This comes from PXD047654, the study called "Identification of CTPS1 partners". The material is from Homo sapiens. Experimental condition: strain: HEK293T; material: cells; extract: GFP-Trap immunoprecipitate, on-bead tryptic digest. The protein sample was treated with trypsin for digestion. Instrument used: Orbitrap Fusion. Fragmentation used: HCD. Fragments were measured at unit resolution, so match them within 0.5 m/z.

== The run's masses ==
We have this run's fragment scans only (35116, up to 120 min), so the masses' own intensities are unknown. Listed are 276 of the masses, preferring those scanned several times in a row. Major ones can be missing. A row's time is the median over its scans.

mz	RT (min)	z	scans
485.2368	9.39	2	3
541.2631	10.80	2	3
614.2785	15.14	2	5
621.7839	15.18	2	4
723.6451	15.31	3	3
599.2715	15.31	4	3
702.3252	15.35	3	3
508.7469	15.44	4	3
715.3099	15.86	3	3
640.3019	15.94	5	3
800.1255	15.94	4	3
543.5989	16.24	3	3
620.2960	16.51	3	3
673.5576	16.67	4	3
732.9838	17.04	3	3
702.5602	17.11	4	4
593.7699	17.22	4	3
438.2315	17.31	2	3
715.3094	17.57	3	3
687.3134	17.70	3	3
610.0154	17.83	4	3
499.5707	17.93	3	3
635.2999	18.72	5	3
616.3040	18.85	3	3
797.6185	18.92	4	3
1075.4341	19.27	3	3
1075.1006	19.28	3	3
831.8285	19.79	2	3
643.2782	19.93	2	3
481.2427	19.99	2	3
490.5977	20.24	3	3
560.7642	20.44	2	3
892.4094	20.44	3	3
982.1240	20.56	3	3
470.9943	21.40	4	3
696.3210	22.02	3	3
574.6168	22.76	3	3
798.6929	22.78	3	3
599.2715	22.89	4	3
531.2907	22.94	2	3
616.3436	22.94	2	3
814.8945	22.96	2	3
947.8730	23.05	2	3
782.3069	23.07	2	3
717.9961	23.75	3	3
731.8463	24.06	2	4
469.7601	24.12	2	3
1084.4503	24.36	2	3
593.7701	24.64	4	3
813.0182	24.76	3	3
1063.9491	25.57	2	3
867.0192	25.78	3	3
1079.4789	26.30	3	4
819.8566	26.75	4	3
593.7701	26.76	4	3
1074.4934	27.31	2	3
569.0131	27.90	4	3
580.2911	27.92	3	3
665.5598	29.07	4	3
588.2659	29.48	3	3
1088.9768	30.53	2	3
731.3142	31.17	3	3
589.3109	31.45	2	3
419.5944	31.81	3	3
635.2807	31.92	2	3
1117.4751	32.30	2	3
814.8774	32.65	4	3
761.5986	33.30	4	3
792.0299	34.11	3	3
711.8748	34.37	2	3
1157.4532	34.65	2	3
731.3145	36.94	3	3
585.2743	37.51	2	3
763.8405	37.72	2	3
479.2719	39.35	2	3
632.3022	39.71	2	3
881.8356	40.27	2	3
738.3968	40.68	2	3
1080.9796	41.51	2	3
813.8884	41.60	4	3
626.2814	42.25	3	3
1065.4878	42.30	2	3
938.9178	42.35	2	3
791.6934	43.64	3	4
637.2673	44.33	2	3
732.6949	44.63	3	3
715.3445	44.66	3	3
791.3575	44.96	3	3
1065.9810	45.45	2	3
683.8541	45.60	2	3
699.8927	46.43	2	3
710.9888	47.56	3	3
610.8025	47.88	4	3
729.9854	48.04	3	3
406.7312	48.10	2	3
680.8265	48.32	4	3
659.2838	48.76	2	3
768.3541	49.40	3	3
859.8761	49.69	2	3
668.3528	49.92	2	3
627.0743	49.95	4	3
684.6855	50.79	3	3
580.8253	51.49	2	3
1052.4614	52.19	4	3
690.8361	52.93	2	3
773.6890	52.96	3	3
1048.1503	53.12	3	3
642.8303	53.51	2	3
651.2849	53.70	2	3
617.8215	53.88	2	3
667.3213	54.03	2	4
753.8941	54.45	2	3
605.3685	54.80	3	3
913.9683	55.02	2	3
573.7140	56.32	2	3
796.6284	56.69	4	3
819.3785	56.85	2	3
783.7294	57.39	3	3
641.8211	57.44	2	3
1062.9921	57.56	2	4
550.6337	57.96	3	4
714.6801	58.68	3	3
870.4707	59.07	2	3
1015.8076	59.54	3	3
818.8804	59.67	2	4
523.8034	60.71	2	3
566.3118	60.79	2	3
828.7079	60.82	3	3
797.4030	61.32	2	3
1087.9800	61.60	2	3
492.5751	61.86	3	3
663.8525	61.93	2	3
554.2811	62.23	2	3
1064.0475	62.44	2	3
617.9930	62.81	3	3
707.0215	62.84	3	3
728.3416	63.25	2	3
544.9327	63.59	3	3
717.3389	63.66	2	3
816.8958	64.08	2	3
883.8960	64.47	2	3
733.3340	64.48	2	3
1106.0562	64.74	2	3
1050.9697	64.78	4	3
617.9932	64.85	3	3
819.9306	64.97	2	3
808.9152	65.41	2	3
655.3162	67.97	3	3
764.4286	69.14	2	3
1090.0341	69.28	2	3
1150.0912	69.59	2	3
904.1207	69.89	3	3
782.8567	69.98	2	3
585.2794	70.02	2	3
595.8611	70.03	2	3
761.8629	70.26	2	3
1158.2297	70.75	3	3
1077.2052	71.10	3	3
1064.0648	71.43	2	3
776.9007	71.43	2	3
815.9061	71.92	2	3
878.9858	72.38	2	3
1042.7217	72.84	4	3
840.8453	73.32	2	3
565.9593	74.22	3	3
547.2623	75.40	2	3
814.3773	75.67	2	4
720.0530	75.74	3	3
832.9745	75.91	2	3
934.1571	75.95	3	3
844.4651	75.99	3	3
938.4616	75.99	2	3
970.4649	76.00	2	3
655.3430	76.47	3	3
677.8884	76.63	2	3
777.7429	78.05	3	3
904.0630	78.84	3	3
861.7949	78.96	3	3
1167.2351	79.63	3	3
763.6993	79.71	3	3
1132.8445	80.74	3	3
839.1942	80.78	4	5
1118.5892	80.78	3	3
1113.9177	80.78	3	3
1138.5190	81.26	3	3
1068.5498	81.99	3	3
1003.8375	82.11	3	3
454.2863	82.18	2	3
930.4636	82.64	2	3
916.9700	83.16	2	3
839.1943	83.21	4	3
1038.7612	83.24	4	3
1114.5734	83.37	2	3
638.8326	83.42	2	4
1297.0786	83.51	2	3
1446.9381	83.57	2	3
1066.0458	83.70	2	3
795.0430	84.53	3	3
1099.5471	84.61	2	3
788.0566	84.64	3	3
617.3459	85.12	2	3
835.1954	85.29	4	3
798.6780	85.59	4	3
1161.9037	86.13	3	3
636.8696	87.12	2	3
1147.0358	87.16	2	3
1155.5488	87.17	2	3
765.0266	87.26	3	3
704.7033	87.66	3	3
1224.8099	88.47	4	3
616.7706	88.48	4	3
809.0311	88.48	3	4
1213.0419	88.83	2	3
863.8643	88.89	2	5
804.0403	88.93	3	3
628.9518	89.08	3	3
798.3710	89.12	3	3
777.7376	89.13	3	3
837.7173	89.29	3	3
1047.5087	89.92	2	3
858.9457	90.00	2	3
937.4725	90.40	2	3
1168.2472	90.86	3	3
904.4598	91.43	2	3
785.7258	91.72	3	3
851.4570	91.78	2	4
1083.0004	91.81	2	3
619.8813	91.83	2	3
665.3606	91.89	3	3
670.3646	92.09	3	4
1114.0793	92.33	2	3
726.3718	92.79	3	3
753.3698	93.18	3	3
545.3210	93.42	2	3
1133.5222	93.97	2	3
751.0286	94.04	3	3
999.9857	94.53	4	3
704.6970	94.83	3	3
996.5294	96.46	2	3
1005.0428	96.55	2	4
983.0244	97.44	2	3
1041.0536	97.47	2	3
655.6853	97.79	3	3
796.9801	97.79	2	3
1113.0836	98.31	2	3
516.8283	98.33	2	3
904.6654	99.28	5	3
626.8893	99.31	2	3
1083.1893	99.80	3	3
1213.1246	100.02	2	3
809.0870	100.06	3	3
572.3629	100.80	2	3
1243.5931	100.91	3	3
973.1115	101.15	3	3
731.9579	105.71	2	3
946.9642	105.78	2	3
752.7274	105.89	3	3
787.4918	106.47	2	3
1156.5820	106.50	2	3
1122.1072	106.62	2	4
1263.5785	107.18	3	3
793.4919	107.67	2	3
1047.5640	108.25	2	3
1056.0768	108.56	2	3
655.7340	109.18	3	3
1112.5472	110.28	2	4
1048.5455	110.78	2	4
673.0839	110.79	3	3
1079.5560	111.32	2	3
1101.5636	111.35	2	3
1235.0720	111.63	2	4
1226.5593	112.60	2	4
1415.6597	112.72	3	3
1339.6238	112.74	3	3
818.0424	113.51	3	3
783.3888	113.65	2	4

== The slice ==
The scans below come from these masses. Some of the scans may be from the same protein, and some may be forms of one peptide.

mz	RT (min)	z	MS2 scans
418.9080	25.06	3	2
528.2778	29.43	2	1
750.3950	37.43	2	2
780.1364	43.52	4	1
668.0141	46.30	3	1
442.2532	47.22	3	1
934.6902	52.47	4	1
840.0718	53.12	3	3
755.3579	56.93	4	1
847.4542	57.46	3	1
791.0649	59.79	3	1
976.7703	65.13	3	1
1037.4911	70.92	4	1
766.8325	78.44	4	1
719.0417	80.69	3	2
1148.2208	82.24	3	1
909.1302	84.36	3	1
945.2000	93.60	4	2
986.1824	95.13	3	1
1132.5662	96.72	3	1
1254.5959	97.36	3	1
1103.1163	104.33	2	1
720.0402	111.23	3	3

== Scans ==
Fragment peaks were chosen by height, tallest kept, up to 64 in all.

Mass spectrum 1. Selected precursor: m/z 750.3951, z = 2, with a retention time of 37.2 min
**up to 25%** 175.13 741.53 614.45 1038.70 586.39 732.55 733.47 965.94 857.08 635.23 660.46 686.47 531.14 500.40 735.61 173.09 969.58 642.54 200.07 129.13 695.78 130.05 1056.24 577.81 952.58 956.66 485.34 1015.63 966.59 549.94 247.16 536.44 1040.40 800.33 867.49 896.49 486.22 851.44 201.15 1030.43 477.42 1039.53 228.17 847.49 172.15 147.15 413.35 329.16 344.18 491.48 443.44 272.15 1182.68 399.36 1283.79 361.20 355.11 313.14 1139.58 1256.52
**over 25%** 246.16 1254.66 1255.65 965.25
Assignment: AQERELLEAVDAR
Match probability: 0.99
Other candidates: none close
Source protein: Protein PML (PML, P29590)
Peak annotations: 175.13 (y1), 246.16 (y2), 361.20 (y3), 531.14 (y5), 660.46 (y6), 1015.63 (y9), 200.07 (b2), 329.16 (b3), 485.34 (b4), 614.45 (b5), 969.58 (b8), 1040.40 (b9), 1139.58 (b10), 1254.66 (b11), 228.17 (y2-H2O), 344.18 (y3-NH3), 1283.79 (y11-NH3), 952.58 (b8-NH3), 172.15 (a2), 586.39 (a5 or y10 2+), 741.53 (p-H2O 2+), 1255.65 (b11 M+1)

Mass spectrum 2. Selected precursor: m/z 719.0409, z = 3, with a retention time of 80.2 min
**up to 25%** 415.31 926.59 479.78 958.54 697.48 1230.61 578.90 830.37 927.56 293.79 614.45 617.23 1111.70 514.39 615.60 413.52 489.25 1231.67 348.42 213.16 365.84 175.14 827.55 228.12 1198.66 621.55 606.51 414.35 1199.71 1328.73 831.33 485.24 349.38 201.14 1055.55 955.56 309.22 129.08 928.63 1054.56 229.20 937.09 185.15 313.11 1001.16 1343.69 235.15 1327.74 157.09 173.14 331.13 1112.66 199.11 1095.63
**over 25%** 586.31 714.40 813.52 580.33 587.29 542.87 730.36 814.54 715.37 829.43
Assignment: GTNSSAVPLSQGQVVVSPPSSR with an M+1 precursor
Match probability: 0.20
Other candidates: GTNSSAVPLSQ(deam)GQVVVSPPSSR (confidence 0.10)
The 1 Da shift has two readings: isotope or deamidation.
Source protein: Zinc finger MYM-type protein 6 (ZMYM6, O95789), if the peptide is right
Peak annotations (first sequence): 175.14 (y1), 1055.55 (y10), 1327.74 (y13), 617.23 (b7), 714.40 (b8), 827.55 (b9), 614.45 (b13 2+), 157.09 (y1-H2O), 331.13 (y3-H2O), 1095.63 (y11-NH3), 715.37 (b8 M+1)

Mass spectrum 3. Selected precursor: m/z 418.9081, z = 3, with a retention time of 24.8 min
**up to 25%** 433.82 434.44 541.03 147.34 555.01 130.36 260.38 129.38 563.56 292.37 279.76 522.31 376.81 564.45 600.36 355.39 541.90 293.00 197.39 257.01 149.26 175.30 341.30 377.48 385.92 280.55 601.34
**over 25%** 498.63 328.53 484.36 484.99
Assignment: (pyro)-QFQVLDAPLLK
Match probability: 0.40
Other candidates: none close
Source protein: Unconventional myosin-XVIIIb (MYO18B, Q8IUG5), if the peptide is right
Peak annotations: 147.34 (y1), 260.38 (y2), 328.53 (y6 2+), 498.63 (b9 2+), 555.01 (b10 2+), 355.39 (y3-H2O), 563.56 (y10-H2O 2+)

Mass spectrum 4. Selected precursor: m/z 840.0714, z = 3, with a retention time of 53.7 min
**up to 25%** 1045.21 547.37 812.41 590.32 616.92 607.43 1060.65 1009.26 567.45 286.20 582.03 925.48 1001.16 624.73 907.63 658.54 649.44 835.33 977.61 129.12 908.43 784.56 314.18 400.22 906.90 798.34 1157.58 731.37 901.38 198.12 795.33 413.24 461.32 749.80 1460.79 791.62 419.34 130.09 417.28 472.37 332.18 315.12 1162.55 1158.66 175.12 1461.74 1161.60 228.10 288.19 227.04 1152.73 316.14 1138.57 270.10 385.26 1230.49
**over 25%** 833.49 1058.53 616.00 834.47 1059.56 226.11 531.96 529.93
Assignment: RENFC(triox)NIHVSLVPQPSSTGEQK
Match probability: 0.85
Other candidates: none close
Source protein: CTP synthase 1 (CTPS1, P17812)
Peak annotations: 461.32 (y4), 649.44 (y6), 833.49 (y8), 417.28 (y8 2+), 1058.53 (y10), 529.93 (y10 2+), 1157.58 (y11), 286.20 (b2), 400.22 (b3), 547.37 (b4), 812.41 (b6), 925.48 (b7), 531.96 (b8 2+), 1161.60 (b9), 1460.79 (b12), 791.62 (b21 3+), 977.61 (y18-H2O 2+), 795.33 (b6-NH3), 1230.49 (b10-H2O), 616.00 (b10-H2O 2+), 129.12 (a1 or y1-H2O), 834.47 (y8 M+1), 1059.56 (y10 M+1), 1158.66 (y11 M+1), 1461.74 (b12 M+1)

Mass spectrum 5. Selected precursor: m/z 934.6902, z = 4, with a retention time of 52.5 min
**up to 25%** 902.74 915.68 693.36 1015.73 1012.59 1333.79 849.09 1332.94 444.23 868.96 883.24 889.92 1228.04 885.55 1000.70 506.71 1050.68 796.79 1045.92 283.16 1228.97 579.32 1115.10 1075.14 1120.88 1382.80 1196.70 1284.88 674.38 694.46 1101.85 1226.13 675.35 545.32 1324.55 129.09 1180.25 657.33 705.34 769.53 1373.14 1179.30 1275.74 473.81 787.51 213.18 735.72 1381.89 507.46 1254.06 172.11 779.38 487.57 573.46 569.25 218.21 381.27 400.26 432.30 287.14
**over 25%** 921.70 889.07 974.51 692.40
Assignment: TGKEYIPGQPPLSQSSDSS(ph)PTRNSEPAGLETPEAK
Match probability: 0.55
Other candidates: TGKEYIPGQPPLSQSSDSSPTRNS(ph)EPAGLETPEAK (confidence 0.25); TGKEYIPGQPPLSQSS(ph)DSSPTRNSEPAGLETPEAK (confidence 0.05); TGKEYIPGQPPLSQSSDS(ph)SPTRNSEPAGLETPEAK (confidence 0.05)
These differ only in where the modification sits.
Source protein: Bifunctional glutamate/proline--tRNA ligase (EPRS1, P07814)
Peak annotations (first sequence): 218.21 (y2), 444.23 (y4), 545.32 (y5), 787.51 (y7), 1012.59 (y10), 506.71 (y10 2+), 849.09 (y16 2+), 1228.04 (y23 2+), 1381.89 (y26 2+), 921.70 (y26 3+), 287.14 (b3), 579.32 (b5), 692.40 (b6), 974.51 (b9), 129.09 (y1-H2O), 657.33 (y6-NH3), 769.53 (y7-H2O), 1179.30 (y23-H3PO4 2+), 1275.74 (y24-H2O 2+), 889.07 (y25 3+ or y26-H3PO4 3+), 915.68 (y9 or y26-H2O 3+), 1015.73 (y29 3+ or b29-H2O 3+), 1332.94 (y26-H3PO4 2+ or y25 2+), 693.36 (b6 M+1)

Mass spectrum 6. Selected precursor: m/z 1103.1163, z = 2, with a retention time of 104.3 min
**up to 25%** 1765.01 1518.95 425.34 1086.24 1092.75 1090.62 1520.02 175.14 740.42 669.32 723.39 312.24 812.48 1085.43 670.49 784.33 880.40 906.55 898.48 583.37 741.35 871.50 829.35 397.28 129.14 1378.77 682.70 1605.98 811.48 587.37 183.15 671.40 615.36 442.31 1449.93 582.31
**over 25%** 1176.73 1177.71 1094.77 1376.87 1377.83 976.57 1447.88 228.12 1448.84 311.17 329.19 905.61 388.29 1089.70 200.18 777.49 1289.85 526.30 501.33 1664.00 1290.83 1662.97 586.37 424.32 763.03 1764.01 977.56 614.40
Assignment: QVTITGSAASISLAQYLINVR
Match probability: 0.99
Other candidates: none close
Source protein: Poly(rC)-binding protein 2 (PCBP2, Q15366)
Peak annotations: 175.14 (y1), 388.29 (y3), 501.33 (y4), 614.40 (y5), 777.49 (y6), 905.61 (y7), 976.57 (y8), 1089.70 (y9), 1176.73 (y10), 1289.85 (y11), 1376.87 (y12), 1447.88 (y13), 1518.95 (y14), 1605.98 (y15), 1662.97 (y16), 1764.01 (y17), 228.12 (b2), 329.19 (b3), 442.31 (b4), 829.35 (b9), 311.17 (b3-H2O), 424.32 (b4-H2O), 526.30 (b5-NH3), 582.31 (b6-H2O), 583.37 (b6-NH3), 669.32 (b7-H2O), 740.42 (b8-H2O), 811.48 (b9-H2O), 812.48 (b9-NH3), 898.48 (b10-H2O), 200.18 (a2), 615.36 (y5 M+1), 906.55 (y7 M+1), 977.56 (y8 M+1), 1090.62 (y9 M+1), 1177.71 (y10 M+1), 1290.83 (y11 M+1), 1377.83 (y12 M+1), 1448.84 (y13 M+1), 1520.02 (y14 M+1), 1664.00 (y16 M+1), 1765.01 (y17 M+1)

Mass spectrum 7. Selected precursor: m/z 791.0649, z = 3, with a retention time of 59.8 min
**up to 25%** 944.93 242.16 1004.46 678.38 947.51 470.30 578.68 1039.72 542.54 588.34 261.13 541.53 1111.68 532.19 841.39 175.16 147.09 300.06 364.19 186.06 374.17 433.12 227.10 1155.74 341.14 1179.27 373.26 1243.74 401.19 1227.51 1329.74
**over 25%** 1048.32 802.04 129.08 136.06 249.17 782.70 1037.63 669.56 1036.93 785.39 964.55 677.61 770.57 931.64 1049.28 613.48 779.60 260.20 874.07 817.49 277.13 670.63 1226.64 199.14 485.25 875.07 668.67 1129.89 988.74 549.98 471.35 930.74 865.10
Assignment: IYSFNSTNDSSGPANLDKSILK
Match probability: 0.99
Other candidates: none close
Source protein: ATP-dependent RNA helicase DHX29 (DHX29, Q7Z478)
Peak annotations: 147.09 (y1), 260.20 (y2), 373.26 (y3), 588.34 (y5), 549.98 (y10 2+), 1155.74 (y11), 578.68 (y11 2+), 1329.74 (y13), 874.07 (y17 2+), 1004.46 (y19 2+), 1048.32 (y20 2+), 1129.89 (y21 2+), 277.13 (b2), 364.19 (b3), 129.08 (y1-H2O), 242.16 (y2-H2O), 865.10 (y17-H2O 2+), 947.51 (b18-H2O 2+), 249.17 (a2), 930.74 (y8 or y18 2+), 785.39 (p-H2O 3+), 136.06 (Imm-Y)

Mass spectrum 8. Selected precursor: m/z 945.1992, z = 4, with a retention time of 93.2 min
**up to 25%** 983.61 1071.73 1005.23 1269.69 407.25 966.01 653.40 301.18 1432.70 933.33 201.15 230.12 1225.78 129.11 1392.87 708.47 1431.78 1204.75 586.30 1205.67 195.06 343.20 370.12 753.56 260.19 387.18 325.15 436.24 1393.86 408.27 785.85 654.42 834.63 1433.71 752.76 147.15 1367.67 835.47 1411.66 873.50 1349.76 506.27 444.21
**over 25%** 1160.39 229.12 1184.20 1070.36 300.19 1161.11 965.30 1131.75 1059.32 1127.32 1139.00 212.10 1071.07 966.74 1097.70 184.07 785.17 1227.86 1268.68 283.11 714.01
Assignment: NNASTDYDLSDKSINPLGGFVHYGEVTNDFVM(ox)LK with an M+1 precursor
Match probability: 0.55
Other candidates: NNASTDYDLSDKSIN(deam)PLGGFVHYGEVTNDFVM(ox)LK (confidence 0.20)
The 1 Da shift has two readings: isotope or deamidation.
Source protein: Large ribosomal subunit protein uL3 (RPL3, P39023), if the peptide is right
Peak annotations (first sequence): 147.15 (y1), 260.19 (y2), 407.25 (y3), 506.27 (y4), 653.40 (y5), 983.61 (y8), 1268.68 (y11), 1431.78 (y12), 785.17 (y13 2+), 834.63 (y14 2+), 965.30 (y17 2+), 1070.36 (y19 2+), 714.01 (y19 3+), 1127.32 (y20 2+), 1059.32 (y28 3+), 229.12 (b2), 300.19 (b3), 387.18 (b4), 1411.66 (b13), 966.01 (b27 3+), 129.11 (y1-H2O), 212.10 (b2-NH3), 283.11 (b3-NH3), 370.12 (b4-NH3), 586.30 (b6-NH3), 201.15 (a2), 654.42 (y5 M+1), 1269.69 (y11 M+1)

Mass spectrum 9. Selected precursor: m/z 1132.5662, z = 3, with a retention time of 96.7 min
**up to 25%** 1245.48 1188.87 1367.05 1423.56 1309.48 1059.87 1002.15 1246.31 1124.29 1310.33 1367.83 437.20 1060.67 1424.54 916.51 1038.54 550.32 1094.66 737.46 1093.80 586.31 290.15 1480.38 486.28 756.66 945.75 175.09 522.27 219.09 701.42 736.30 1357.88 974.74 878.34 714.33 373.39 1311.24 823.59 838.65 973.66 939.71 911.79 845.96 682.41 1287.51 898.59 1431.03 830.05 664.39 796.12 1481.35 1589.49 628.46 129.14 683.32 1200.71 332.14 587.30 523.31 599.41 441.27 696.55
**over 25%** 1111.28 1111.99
Assignment: AFAM(ox)IIDKLEEDIS(fo)SSMTNSTAASRPPVTLR
Match probability: 0.25
Other candidates: AFAM(ox)IIDKLEEDISS(fo)SMTNSTAASRPPVTLR (confidence 0.25); AFAM(ox)IIDKLEEDISSS(fo)MTNSTAASRPPVTLR (confidence 0.25); AFAM(ox)IIDKLEEDISSSMT(fo)NSTAASRPPVTLR (confidence 0.10)
These differ only in where the modification sits.
Source protein: Poly(rC)-binding protein 2 (PCBP2, Q15366), if the peptide is right
Peak annotations (first sequence): 175.09 (y1), 682.41 (y6), 838.65 (y7), 628.46 (y12 2+), 1124.29 (y21 2+), 1188.87 (y22 2+), 1245.48 (y23 2+), 1309.48 (y24 2+), 1367.05 (y25 2+), 1423.56 (y26 2+), 1480.38 (y27 2+), 1589.49 (y29 2+), 219.09 (b2), 290.15 (b3), 437.20 (b4), 550.32 (b5), 1200.71 (b22 2+), 1357.88 (b25 2+), 664.39 (y6-H2O), 522.27 (a5), 1059.87 (y20 2+ or y29 3+)

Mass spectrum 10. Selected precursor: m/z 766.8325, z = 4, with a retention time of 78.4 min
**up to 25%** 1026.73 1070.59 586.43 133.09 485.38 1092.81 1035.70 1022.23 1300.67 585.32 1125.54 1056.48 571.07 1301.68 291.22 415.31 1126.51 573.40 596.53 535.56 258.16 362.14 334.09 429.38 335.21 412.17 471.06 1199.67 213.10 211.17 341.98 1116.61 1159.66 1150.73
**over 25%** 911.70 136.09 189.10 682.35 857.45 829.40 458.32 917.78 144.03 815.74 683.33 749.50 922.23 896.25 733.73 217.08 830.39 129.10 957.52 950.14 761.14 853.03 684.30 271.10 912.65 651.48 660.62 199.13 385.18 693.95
Assignment: DTYSDRSGSSS(ph)PDSEITELKFPSINHD
Match probability: 0.55
Other candidates: DTYSDRS(ph)GSSSPDSEITELKFPSINHD (confidence 0.10); DTYSDRSGSS(ph)SPDSEITELKFPSINHD (confidence 0.10); DTYSDRSGSSSPDS(ph)EITELKFPSINHD (confidence 0.05)
These differ only in where the modification sits.
Source protein: CTP synthase 1 (CTPS1, P17812), if the peptide is right
Peak annotations (first sequence): 271.10 (y2), 385.18 (y3), 585.32 (y5), 682.35 (y6), 829.40 (y7), 415.31 (y7 2+), 957.52 (y8), 1070.59 (y9), 1199.67 (y10), 1300.67 (y11), 815.74 (y14 2+), 950.14 (y25 3+), 217.08 (b2), 485.38 (b9 2+), 1056.48 (b10), 199.13 (b2-H2O), 362.14 (b3-H2O), 1125.54 (b11-H3PO4), 189.10 (a2), 136.09 (Imm-Y), 683.33 (y6 M+1), 1126.51 (b11-H3PO4 M+1), 1301.68 (y11 M+1)

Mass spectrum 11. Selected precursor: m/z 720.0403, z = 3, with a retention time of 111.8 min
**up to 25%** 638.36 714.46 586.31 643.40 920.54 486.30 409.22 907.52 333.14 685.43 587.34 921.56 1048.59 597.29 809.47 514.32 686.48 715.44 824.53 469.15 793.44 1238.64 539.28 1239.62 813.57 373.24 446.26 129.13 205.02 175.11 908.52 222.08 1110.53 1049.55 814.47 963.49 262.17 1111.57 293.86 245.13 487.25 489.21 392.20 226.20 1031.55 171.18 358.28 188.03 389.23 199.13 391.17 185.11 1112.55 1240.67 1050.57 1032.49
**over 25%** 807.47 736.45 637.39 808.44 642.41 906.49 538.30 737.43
Assignment: KPFLGVC(triox)LGM(ox)QLAVVEFSR
Match probability: 0.90
Other candidates: none close
Source protein: CTP synthase 1 (CTPS1, P17812)
Peak annotations: 175.11 (y1), 262.17 (y2), 409.22 (y3), 538.30 (y4), 637.39 (y5), 736.45 (y6), 807.47 (y7), 920.54 (y8), 1048.59 (y9), 226.20 (b2), 373.24 (b3), 486.30 (b4), 642.41 (b6), 793.44 (b7), 906.49 (b8), 963.49 (b9), 1110.53 (b10), 1238.64 (b11), 245.13 (y2-NH3), 391.17 (y3-H2O), 392.20 (y3-NH3), 1031.55 (y9-NH3), 487.25 (b4 M+1), 539.28 (y4 M+1), 638.36 (y5 M+1), 643.40 (b6 M+1), 737.43 (y6 M+1), 907.52 (b8 M+1), 921.56 (y8 M+1), 1032.49 (y9-NH3 M+1), 1049.55 (y9 M+1), 1111.57 (b10 M+1), 1239.62 (b11 M+1)

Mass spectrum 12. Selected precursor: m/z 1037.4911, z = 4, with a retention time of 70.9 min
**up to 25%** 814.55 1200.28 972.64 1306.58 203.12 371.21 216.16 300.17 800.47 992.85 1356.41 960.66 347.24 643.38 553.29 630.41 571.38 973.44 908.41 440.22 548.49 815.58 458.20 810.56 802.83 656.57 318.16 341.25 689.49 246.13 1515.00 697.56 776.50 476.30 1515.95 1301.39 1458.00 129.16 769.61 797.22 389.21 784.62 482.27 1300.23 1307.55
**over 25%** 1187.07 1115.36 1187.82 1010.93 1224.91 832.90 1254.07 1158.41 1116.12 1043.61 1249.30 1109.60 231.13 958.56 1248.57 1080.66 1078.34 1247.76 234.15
Assignment: TESASLSQSQVNGFFASHLGDQTWQESQHGSPSPSVISK with an M+1 precursor
Match probability: 0.60
Other candidates: TESASLSQSQVNGFFASHLGDQTWQESQ(deam)HGSPSPSVISK (confidence 0.15); TESASLSQSQVN(deam)GFFASHLGDQTWQESQHGSPSPSVISK (confidence 0.05)
Source protein: Tyrosine-protein phosphatase non-receptor type 13 (PTPN13, Q12923), if the peptide is right
Peak annotations (first sequence): 234.15 (y2), 347.24 (y3), 630.41 (y6), 814.55 (y8), 958.56 (y10), 548.49 (y11 2+), 784.62 (y15 2+), 1078.34 (y20 2+), 1458.00 (y27 2+), 1515.00 (y28 2+), 1043.61 (y29 3+), 1115.36 (y31 3+), 231.13 (b2), 318.16 (b3), 389.21 (b4), 476.30 (b5), 129.16 (y1-H2O), 216.16 (y2-H2O), 300.17 (b3-H2O), 371.21 (b4-H2O), 458.20 (b5-H2O), 571.38 (b6-H2O), 203.12 (a2), 776.50 (a8), 815.58 (y8 M+1)

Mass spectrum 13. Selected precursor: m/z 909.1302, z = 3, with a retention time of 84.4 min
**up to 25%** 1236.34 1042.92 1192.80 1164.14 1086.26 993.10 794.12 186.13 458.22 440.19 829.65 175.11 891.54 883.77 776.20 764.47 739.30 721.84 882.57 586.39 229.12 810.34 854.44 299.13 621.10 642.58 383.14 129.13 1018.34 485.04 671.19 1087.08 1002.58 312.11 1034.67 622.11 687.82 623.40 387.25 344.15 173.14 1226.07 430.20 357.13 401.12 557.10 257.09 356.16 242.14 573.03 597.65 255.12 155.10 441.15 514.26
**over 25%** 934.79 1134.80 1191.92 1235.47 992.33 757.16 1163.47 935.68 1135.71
Assignment: GAGASGGPSTDPLAGLVLSDNDRSLLER
Match probability: 0.99
Other candidates: none close
Source protein: Mitogen-activated protein kinase 7 (MAPK7, Q13164)
Peak annotations: 175.11 (y1), 387.25 (y6 2+), 1002.58 (y8), 794.12 (y14 2+), 829.65 (y15 2+), 934.79 (y17 2+), 992.33 (y18 2+), 1042.92 (y19 2+), 1086.26 (y20 2+), 1134.80 (y21 2+), 1163.47 (y22 2+), 1191.92 (y23 2+), 1235.47 (y24 2+), 129.13 (b2), 186.13 (b3), 257.09 (b4), 344.15 (b5), 401.12 (b6), 458.22 (b7), 383.14 (b6-H2O), 440.19 (b7-H2O)

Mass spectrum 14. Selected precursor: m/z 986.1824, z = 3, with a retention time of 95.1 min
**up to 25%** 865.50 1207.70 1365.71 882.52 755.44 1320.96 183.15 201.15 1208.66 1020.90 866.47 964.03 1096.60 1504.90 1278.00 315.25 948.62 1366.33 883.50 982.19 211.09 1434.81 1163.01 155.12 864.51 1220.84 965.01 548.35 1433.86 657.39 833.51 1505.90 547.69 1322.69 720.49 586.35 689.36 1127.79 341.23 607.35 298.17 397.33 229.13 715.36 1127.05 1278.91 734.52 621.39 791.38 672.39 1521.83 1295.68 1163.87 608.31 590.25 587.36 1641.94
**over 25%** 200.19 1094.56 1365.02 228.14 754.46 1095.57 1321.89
Assignment: NLSSDDANVLVWHALLLPDQPPYHLK with an M+1 precursor
Match probability: 0.50
Other candidates: NLSSDDAN(deam)VLVWHALLLPDQPPYHLK (confidence 0.35)
Source protein: Ubiquitin/ISG15-conjugating enzyme E2 L6 (UBE2L6, O14933)
Peak annotations (first sequence): 397.33 (y3), 657.39 (y5), 754.46 (y6), 882.52 (y7), 1094.56 (y9), 1207.70 (y10), 1433.86 (y12), 1504.90 (y13), 1641.94 (y14), 964.03 (y16 2+), 1020.90 (y17 2+), 1127.05 (y19 2+), 1163.01 (y20 2+), 1278.00 (y22 2+), 1365.02 (y24 2+), 228.14 (b2), 315.25 (b3), 864.51 (y7-H2O), 865.50 (y7-NH3), 211.09 (b2-NH3), 298.17 (b3-NH3), 200.19 (a2), 1320.96 (y11 or y23 2+), 755.44 (y6 M+1), 866.47 (y7-NH3 M+1), 883.50 (y7 M+1), 1095.57 (y9 M+1), 1208.66 (y10 M+1), 1505.90 (y13 M+1)

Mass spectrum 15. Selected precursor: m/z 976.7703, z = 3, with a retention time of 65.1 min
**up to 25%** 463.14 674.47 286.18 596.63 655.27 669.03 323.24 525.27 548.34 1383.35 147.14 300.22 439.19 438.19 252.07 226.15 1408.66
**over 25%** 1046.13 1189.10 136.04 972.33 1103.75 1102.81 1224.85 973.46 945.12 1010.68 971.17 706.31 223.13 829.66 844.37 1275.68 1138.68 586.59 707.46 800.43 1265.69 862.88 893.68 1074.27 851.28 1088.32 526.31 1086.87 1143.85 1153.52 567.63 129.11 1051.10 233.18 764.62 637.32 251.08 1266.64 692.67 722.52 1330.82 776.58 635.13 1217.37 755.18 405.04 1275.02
Assignment: YSETATAIAYEQ(deam)HGFFEQAQESYEK
Match probability: 0.30
Other candidates: YSETATAIAYEQHGFFEQAQ(deam)ESYEK (confidence 0.30); YSETATAIAYEQHGFFEQ(deam)AQESYEK (confidence 0.25); YSETATAIAYEQHGFFEQAQESYEK with an M+1 precursor (confidence 0.10)
Source protein: Transformation/transcription domain-associated protein (TRRAP, Q9Y4A5)
Peak annotations (first sequence): 147.14 (y1), 439.19 (y3), 526.31 (y4), 655.27 (y5), 800.43 (y13 2+), 674.47 (y16 3+), 1102.81 (y18 2+), 1138.68 (y19 2+), 1189.10 (y20 2+), 1224.85 (y21 2+), 1275.02 (y22 2+), 893.68 (y23 3+), 1383.35 (y24 2+), 251.08 (b2), 129.11 (y1-H2O), 637.32 (y5-H2O), 1330.82 (y23-H2O 2+), 463.14 (b4-H2O), 635.13 (b6-H2O), 706.31 (b7-H2O), 223.13 (a2), 971.17 (p-H2O 3+), 136.04 (Imm-Y)

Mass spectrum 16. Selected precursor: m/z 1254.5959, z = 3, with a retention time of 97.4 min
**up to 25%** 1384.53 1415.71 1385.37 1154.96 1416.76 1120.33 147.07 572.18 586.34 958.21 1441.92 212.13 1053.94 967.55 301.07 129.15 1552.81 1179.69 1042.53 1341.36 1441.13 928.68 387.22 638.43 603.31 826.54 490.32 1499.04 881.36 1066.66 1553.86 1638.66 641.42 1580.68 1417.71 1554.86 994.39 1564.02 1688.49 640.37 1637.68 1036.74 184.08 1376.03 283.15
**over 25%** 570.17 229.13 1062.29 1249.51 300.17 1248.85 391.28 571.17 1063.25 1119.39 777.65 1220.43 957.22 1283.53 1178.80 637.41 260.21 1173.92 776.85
Assignment: NNASTDYDLSDKSIN(deam)PLGGFVHYGEVTNDFVMLK
Match probability: 0.60
Other candidates: none close
Source protein: Large ribosomal subunit protein uL3 (RPL3, P39023), if the peptide is right
Peak annotations: 147.07 (y1), 260.21 (y2), 391.28 (y3), 490.32 (y4), 637.41 (y5), 967.55 (y8), 1066.66 (y9), 1415.71 (y12), 1552.81 (y13), 776.85 (y13 2+), 826.54 (y14 2+), 928.68 (y16 2+), 957.22 (y17 2+), 1062.29 (y19 2+), 1119.39 (y20 2+), 1283.53 (y23 2+), 1341.36 (y24 2+), 1384.53 (y25 2+), 1441.13 (y26 2+), 1499.04 (y27 2+), 1580.68 (y28 2+), 1637.68 (y29 2+), 1688.49 (y30 2+), 1154.96 (y31 3+), 1178.80 (y32 3+), 229.13 (b2), 300.17 (b3), 387.22 (b4), 603.31 (b6), 881.36 (b8), 994.39 (b9), 1173.92 (b22 2+), 1042.53 (b29 3+), 129.15 (y1-H2O), 212.13 (b2-NH3), 283.15 (b3-NH3), 1248.85 (p-H2O 3+), 638.43 (y5 M+1), 1416.76 (y12 M+1), 1553.86 (y13 M+1)

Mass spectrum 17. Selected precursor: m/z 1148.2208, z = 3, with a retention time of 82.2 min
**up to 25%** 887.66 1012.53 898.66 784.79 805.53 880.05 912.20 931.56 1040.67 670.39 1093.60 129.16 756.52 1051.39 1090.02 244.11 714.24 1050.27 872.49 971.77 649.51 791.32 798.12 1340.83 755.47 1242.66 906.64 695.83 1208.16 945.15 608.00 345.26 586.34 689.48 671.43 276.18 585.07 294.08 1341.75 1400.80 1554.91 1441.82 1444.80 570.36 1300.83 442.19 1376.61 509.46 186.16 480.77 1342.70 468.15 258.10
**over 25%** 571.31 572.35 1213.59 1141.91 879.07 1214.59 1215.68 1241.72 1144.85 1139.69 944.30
Assignment: FQAEASEKDSSSMM(ox)QTLLTVTQNVEVPETPK with an M+1 precursor
Match probability: 0.50
Other candidates: FQAEASEKDSSSM(ox)MQTLLTVTQNVEVPETPK with an M+1 precursor (confidence 0.40)
These differ only in where the modification sits.
Source protein: Melanoma-associated antigen D2 (MAGED2, Q9UNF1)
Peak annotations (first sequence): 244.11 (y2), 345.26 (y3), 571.31 (y5), 670.39 (y6), 898.66 (y8), 1012.53 (y9), 1241.72 (y11), 1340.83 (y12), 1441.82 (y13), 1554.91 (y14), 276.18 (b2), 1093.60 (b10), 944.30 (b17 2+), 1051.39 (b19 2+), 129.16 (y1-H2O), 258.10 (b2-H2O), 879.07 (b16-H2O 2+), 1141.91 (p-H2O 3+), 572.35 (y5 M+1), 1242.66 (y11 M+1), 1341.75 (y12 M+1)

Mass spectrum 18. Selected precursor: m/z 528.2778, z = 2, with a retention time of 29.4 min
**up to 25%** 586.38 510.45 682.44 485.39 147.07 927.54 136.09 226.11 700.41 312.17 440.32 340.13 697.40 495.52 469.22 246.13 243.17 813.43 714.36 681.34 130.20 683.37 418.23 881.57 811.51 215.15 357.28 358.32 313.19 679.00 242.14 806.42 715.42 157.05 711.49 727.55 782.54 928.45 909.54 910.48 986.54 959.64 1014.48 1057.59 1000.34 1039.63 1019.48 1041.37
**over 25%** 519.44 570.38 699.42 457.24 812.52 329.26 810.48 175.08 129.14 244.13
Assignment: QDLEIQGPR
Match probability: 0.99
Other candidates: none close
Source protein: Trafficking protein particle complex subunit 8 (TRAPPC8, Q9Y2L5)
Peak annotations: 175.08 (y1), 457.24 (y4), 570.38 (y5), 699.42 (y6), 812.52 (y7), 927.54 (y8), 244.13 (b2), 357.28 (b3), 727.55 (b6), 881.57 (b8), 157.05 (y1-H2O), 312.17 (y3-NH3), 682.44 (y6-NH3), 909.54 (y8-H2O), 226.11 (b2-H2O), 340.13 (b3-NH3), 469.22 (b4-NH3), 329.26 (y3 or a3), 519.44 (p-H2O 2+), 700.41 (y6 M+1), 813.43 (y7 M+1), 928.45 (y8 M+1)

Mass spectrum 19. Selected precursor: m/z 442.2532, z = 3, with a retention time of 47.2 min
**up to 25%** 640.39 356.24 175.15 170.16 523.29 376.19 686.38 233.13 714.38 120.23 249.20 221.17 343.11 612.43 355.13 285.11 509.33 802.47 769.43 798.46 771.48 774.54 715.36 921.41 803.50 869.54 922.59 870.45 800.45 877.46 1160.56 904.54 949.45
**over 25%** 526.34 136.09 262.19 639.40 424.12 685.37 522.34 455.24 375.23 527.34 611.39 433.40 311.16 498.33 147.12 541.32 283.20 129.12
Assignment: TRRLSPSASPPR
Match probability: 0.85
Other candidates: none close
Source protein: Serine/arginine repetitive matrix protein 1 (SRRM1, Q8IYB3)
Peak annotations: 175.15 (y1), 869.54 (b8), 356.24 (y7 2+ or b6 2+), 509.33 (b4-H2O or y5-H2O), 798.46 (y8 or b7)

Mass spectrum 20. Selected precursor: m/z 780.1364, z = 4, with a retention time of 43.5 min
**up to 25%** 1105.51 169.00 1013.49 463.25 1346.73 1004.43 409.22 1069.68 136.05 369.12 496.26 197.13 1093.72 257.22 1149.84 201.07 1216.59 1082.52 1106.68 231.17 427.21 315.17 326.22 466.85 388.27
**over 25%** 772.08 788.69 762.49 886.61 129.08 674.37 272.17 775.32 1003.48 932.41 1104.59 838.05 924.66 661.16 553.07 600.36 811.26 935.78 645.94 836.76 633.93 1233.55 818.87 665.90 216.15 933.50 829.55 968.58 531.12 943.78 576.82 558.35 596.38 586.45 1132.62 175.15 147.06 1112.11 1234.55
Assignment: SKVEDKPFEETGVEPVLETASSSAHSTQK
Match probability: 0.99
Other candidates: none close
Source protein: Biorientation of chromosomes in cell division protein 1-like 1 (BOD1L1, Q8NFC6)
Peak annotations: 147.06 (y1), 463.25 (y4), 600.36 (y5), 932.41 (y9), 1003.48 (y10), 1104.59 (y11), 1233.55 (y12), 1346.73 (y13), 772.08 (y15 2+), 811.26 (y23 3+), 216.15 (b2), 315.17 (b3), 645.94 (b11 2+), 788.69 (b14 2+), 886.61 (b16 2+), 1093.72 (b20 2+), 129.08 (y1-H2O), 257.22 (y2-H2O), 427.21 (b4-NH3), 558.35 (b15 3+ or y16 3+), 836.76 (y16 2+ or b15 2+), 933.50 (y9 M+1), 1004.43 (y10 M+1), 1105.51 (y11 M+1), 1234.55 (y12 M+1)

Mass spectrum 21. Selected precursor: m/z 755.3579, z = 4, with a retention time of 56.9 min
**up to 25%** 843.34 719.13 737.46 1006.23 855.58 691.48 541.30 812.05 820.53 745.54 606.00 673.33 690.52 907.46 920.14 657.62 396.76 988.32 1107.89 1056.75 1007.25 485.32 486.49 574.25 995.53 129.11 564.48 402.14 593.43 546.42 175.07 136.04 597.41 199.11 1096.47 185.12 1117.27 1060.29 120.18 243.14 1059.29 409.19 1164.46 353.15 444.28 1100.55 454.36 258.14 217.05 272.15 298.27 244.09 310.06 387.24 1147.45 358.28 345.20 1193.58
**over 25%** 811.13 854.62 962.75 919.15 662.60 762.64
Assignment: TYHGDVFSTSSESPSIISSESDFRQVR
Match probability: 0.99
Other candidates: none close
Source protein: Tyrosine-protein phosphatase non-receptor type 13 (PTPN13, Q12923)
Peak annotations: 175.07 (y1), 820.53 (y6), 606.00 (y10 2+), 662.60 (y11 2+), 719.13 (y12 2+), 762.64 (y13 2+), 811.13 (y14 2+), 854.62 (y15 2+), 919.15 (y16 2+), 962.75 (y17 2+), 1006.23 (y18 2+), 402.14 (b3), 574.25 (b5), 673.33 (b6), 1193.58 (y10-NH3), 541.30 (y14 3+ or y4-NH3), 907.46 (b8 or y7), 1056.75 (y19 2+ or b20 2+), 120.18 (Imm-F), 136.04 (Imm-Y)

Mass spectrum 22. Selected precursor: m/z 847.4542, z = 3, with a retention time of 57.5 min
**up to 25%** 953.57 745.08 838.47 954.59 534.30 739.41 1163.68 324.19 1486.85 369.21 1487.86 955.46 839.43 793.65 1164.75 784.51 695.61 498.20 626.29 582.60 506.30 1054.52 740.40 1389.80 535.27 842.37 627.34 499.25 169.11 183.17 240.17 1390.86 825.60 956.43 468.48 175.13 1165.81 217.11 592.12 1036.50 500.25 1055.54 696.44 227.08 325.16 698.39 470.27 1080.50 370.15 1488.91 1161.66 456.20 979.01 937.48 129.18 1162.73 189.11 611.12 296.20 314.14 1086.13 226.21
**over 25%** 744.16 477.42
Assignment: SEPAAEEGALVPPEPIPGTAQPVKR
Match probability: 0.99
Other candidates: none close
Source protein: Tether containing UBX domain for GLUT4 (ASPSCR1, Q9BZE9)
Peak annotations: 175.13 (y1), 698.39 (y6), 953.57 (y9), 477.42 (y9 2+), 534.30 (y10 2+), 1163.68 (y11), 1389.80 (y13), 695.61 (y13 2+), 1486.85 (y14), 744.16 (y14 2+), 793.65 (y15 2+), 217.11 (b2), 314.14 (b3), 456.20 (b5), 842.37 (b9), 955.46 (b10), 1054.52 (b11), 838.47 (y8-H2O), 784.51 (y15-H2O 2+), 1036.50 (b11-H2O), 189.11 (a2), 839.43 (y8-H2O M+1), 954.59 (y9 M+1), 956.43 (b10 M+1), 1055.54 (b11 M+1), 1164.75 (y11 M+1), 1390.86 (y13 M+1), 1487.86 (y14 M+1)

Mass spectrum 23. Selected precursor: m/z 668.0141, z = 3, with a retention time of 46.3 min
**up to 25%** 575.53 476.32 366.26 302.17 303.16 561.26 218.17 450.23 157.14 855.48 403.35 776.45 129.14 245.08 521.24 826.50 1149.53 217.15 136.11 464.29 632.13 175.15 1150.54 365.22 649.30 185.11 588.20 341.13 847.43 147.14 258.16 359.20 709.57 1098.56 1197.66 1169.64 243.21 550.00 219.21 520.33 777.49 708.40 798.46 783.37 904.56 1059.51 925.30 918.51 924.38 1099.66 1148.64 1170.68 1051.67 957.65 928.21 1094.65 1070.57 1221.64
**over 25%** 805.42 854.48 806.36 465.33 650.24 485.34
Assignment: QSTRAPAAAPFVPFSGGGQR
Match probability: 0.90
Other candidates: none close
Source protein: Tether containing UBX domain for GLUT4 (ASPSCR1, Q9BZE9)
Peak annotations: 175.15 (y1), 561.26 (y6), 708.40 (y7), 805.42 (y8), 403.35 (y8 2+), 904.56 (y9), 1051.67 (y10), 1148.64 (y11), 783.37 (b8), 854.48 (b9), 476.32 (b10 2+), 1098.56 (b11), 550.00 (b11 2+), 1197.66 (b12), 157.14 (y1-H2O), 826.50 (a9), 1070.57 (a11), 806.36 (y8 M+1), 855.48 (b9 M+1), 1099.66 (b11 M+1)

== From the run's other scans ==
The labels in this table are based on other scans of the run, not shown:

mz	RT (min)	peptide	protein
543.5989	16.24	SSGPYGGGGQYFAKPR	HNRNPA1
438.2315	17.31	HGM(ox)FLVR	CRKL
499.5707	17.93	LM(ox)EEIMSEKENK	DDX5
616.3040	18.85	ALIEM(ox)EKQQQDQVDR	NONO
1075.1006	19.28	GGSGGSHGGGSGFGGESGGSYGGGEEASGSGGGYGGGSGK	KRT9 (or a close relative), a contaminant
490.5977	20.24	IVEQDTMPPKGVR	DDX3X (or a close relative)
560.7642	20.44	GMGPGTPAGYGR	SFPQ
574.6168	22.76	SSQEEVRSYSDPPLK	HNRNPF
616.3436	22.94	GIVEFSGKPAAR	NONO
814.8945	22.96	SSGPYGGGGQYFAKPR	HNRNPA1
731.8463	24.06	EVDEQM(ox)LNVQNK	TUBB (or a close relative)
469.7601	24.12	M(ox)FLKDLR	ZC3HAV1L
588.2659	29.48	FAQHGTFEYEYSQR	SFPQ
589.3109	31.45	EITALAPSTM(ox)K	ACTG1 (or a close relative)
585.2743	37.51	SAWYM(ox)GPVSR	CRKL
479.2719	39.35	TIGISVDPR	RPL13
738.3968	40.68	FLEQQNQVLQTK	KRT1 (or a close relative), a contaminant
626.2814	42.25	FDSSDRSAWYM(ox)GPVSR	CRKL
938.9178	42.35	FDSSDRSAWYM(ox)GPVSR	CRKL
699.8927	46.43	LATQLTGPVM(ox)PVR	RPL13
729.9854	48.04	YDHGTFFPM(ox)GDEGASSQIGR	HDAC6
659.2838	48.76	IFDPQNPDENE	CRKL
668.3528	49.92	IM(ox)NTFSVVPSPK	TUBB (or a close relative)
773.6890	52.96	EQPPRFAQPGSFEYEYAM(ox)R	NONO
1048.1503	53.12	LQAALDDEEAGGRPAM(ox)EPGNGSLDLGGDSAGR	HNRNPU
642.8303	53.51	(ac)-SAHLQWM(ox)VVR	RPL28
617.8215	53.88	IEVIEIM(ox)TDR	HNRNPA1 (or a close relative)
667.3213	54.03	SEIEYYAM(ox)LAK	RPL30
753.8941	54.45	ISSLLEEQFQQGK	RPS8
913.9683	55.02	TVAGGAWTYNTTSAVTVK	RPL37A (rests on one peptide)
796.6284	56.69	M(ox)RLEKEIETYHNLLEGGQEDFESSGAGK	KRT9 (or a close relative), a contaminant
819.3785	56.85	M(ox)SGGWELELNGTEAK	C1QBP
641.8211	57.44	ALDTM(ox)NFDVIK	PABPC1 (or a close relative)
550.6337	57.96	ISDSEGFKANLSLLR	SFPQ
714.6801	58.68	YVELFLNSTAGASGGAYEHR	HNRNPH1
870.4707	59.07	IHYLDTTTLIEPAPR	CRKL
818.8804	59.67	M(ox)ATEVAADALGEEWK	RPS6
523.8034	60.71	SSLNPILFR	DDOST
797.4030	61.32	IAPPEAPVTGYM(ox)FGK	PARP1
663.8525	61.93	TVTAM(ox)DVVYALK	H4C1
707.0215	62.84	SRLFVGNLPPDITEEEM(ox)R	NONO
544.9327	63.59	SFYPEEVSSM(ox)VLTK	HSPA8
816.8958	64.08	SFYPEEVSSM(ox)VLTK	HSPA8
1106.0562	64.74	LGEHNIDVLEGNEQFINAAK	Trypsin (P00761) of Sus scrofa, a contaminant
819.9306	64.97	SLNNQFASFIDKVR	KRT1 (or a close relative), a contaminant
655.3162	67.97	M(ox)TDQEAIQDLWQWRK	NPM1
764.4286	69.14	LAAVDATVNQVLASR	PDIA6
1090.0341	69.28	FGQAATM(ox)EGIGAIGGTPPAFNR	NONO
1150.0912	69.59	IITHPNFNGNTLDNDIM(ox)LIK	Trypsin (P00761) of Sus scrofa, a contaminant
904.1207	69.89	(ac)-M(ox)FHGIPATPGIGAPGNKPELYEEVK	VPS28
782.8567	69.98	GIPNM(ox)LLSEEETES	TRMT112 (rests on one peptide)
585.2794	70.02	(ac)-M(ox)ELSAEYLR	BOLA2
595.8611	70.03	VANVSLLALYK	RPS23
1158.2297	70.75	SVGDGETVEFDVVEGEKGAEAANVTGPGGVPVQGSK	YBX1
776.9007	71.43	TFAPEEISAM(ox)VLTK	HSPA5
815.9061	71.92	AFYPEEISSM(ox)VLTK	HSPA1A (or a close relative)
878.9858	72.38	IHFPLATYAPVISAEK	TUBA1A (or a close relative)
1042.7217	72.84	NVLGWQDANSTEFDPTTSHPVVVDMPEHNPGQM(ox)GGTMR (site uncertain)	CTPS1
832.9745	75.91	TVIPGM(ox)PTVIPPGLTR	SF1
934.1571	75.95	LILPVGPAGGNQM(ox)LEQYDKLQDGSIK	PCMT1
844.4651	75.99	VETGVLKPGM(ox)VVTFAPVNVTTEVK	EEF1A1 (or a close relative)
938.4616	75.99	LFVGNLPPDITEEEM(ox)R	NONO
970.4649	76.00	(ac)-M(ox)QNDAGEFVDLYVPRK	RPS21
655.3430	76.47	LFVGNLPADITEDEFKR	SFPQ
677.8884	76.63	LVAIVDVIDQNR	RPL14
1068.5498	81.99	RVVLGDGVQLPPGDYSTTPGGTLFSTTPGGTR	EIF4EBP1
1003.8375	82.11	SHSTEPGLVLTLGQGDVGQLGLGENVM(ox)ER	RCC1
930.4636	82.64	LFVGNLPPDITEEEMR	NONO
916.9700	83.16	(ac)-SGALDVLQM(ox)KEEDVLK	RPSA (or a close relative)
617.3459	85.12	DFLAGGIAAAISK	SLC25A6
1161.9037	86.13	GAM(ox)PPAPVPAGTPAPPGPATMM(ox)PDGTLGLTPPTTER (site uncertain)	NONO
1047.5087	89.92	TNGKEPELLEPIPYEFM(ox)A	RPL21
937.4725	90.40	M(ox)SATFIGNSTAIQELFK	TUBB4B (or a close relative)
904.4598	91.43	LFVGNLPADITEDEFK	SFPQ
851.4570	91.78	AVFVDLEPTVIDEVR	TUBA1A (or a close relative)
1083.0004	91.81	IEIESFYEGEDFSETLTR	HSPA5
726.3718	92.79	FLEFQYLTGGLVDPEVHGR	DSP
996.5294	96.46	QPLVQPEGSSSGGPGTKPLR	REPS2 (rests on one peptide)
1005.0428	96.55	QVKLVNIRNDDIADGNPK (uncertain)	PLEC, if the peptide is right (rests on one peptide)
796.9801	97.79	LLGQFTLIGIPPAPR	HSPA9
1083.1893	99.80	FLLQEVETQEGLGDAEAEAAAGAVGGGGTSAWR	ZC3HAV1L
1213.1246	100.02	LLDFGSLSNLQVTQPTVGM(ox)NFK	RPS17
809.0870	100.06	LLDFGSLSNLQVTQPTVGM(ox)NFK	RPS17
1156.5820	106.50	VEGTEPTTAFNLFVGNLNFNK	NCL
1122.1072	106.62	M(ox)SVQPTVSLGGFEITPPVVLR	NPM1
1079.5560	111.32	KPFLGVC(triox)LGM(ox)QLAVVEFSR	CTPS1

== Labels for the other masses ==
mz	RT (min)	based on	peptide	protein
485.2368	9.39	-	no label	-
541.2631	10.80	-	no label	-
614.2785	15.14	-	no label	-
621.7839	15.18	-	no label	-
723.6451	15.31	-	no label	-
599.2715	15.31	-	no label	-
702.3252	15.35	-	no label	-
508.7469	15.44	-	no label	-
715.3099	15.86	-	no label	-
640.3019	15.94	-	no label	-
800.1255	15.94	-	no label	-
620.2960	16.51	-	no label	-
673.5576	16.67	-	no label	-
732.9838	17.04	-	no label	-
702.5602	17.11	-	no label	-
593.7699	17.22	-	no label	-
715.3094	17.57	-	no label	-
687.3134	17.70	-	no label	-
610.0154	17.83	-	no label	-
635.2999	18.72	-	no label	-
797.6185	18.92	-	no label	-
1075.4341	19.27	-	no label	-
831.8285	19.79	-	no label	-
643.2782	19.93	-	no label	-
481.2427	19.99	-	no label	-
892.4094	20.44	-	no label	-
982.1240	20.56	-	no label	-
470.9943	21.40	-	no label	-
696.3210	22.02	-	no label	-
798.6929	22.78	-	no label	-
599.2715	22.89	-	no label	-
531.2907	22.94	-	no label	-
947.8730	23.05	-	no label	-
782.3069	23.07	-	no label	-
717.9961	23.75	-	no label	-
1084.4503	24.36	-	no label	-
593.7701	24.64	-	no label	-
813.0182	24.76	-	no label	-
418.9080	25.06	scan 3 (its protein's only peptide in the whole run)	(pyro)-QFQVLDAPLLK (only a guess)	MYO18B, if the peptide is right (rests on one peptide)
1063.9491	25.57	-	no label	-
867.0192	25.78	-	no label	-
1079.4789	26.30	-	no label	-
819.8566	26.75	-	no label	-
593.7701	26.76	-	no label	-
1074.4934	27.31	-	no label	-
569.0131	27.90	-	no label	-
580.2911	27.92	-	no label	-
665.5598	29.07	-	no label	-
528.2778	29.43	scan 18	QDLEIQGPR	TRAPPC8
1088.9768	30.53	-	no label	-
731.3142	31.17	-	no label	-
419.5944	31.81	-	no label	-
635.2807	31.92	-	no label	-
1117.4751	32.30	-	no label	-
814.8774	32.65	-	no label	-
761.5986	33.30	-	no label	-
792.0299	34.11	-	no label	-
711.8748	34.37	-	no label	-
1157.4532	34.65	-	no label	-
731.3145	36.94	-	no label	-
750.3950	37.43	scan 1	AQERELLEAVDAR	PML
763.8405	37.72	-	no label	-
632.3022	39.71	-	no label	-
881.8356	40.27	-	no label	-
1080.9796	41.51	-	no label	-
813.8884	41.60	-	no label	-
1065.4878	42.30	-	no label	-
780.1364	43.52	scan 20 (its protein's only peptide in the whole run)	SKVEDKPFEETGVEPVLETASSSAHSTQK	BOD1L1 (rests on one peptide)
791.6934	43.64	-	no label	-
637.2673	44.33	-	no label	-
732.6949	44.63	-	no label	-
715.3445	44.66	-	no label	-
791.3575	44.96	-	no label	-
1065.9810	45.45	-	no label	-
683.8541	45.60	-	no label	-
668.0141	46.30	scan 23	QSTRAPAAAPFVPFSGGGQR	ASPSCR1
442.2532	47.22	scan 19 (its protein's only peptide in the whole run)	TRRLSPSASPPR	SRRM1 (rests on one peptide)
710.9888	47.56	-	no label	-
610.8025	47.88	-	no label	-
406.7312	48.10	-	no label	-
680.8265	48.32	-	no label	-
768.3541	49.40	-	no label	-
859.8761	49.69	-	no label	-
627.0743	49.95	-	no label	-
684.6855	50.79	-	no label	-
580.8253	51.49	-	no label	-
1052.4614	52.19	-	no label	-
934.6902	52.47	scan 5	TGKEYIPGQPPLSQSSDSS(ph)PTRNSEPAGLETPEAK (site uncertain)	EPRS1
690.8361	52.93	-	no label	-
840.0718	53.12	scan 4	RENFC(triox)NIHVSLVPQPSSTGEQK	CTPS1
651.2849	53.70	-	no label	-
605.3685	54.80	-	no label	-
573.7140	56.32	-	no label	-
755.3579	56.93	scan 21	TYHGDVFSTSSESPSIISSESDFRQVR	PTPN13
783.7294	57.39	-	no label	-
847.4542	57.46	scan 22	SEPAAEEGALVPPEPIPGTAQPVKR	ASPSCR1
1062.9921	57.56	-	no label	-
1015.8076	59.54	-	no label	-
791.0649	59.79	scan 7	IYSFNSTNDSSGPANLDKSILK	DHX29
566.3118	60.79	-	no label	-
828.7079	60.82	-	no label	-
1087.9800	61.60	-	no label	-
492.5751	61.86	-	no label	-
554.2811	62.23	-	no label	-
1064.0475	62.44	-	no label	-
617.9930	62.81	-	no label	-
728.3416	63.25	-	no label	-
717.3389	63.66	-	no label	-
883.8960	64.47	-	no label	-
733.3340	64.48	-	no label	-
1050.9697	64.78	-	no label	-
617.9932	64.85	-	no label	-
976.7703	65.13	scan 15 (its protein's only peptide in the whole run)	YSETATAIAYEQ(deam)HGFFEQAQESYEK (modification uncertain)	TRRAP (rests on one peptide)
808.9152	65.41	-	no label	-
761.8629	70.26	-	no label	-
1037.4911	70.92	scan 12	TESASLSQSQVNGFFASHLGDQTWQESQHGSPSPSVISK with an M+1 precursor (uncertain)	PTPN13, if the peptide is right
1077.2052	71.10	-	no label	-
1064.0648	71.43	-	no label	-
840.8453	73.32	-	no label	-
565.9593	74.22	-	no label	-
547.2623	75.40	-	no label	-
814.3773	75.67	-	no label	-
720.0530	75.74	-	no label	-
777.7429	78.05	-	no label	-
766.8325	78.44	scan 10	DTYSDRSGSSS(ph)PDSEITELKFPSINHD (uncertain)	CTPS1, if the peptide is right
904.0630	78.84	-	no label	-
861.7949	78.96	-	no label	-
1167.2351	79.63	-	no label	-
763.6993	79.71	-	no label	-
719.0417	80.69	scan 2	GTNSSAVPLSQGQVVVSPPSSR with an M+1 precursor (only a guess)	ZMYM6, if the peptide is right
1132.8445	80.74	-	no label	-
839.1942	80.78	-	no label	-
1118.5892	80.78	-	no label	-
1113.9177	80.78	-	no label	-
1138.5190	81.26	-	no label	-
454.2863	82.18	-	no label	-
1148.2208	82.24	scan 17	FQAEASEKDSSSMM(ox)QTLLTVTQNVEVPETPK with an M+1 precursor (site uncertain)	MAGED2
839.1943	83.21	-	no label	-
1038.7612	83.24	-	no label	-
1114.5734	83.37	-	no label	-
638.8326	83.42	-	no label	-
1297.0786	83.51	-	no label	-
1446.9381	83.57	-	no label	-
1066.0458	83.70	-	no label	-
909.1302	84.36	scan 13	GAGASGGPSTDPLAGLVLSDNDRSLLER	MAPK7
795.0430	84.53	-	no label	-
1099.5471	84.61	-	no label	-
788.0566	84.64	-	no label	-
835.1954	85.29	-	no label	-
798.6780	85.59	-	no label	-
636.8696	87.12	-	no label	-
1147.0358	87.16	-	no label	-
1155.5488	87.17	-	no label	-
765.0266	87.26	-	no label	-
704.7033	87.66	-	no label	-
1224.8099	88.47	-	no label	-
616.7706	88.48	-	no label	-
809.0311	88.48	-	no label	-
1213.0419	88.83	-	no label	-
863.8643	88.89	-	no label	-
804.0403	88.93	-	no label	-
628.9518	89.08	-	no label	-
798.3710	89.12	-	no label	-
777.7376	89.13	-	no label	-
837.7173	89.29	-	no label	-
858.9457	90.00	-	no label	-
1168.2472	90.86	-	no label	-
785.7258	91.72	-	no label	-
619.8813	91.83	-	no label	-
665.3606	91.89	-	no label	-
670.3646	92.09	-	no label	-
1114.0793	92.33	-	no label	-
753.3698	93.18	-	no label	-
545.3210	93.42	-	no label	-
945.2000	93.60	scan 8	NNASTDYDLSDKSINPLGGFVHYGEVTNDFVM(ox)LK with an M+1 precursor (uncertain)	RPL3, if the peptide is right
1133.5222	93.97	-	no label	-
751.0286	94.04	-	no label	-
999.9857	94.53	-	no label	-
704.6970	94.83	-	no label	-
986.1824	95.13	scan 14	NLSSDDANVLVWHALLLPDQPPYHLK with an M+1 precursor (modification uncertain)	UBE2L6
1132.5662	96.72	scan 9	AFAM(ox)IIDKLEEDIS(fo)SSMTNSTAASRPPVTLR (only a guess)	PCBP2, if the peptide is right
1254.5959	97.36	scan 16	NNASTDYDLSDKSIN(deam)PLGGFVHYGEVTNDFVMLK (uncertain)	RPL3, if the peptide is right
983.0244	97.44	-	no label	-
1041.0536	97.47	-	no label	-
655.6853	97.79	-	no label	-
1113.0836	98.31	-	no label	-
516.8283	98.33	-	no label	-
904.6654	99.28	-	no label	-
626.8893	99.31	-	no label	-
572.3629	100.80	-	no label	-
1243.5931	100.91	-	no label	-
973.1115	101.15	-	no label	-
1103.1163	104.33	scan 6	QVTITGSAASISLAQYLINVR	PCBP2
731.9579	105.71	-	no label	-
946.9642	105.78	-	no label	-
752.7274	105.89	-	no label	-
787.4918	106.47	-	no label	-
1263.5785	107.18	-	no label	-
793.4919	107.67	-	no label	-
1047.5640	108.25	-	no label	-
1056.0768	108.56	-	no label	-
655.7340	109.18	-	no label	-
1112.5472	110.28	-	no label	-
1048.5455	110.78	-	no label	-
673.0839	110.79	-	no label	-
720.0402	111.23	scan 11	KPFLGVC(triox)LGM(ox)QLAVVEFSR	CTPS1
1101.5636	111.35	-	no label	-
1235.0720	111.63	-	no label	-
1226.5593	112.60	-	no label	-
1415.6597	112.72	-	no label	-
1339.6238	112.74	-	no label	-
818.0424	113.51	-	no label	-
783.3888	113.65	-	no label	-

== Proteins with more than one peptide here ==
- Scans 4 and 11: 2 peptides of CTP synthase 1 (CTPS1, P17812). These scans cover residues 172-193 and 393-411 of its 591 residues. Scan 10 may belong here too.
- Scans 22 and 23: 2 peptides of Tether containing UBX domain for GLUT4 (ASPSCR1, Q9BZE9). These scans cover residues 232-251 and 513-537 of its 553 residues.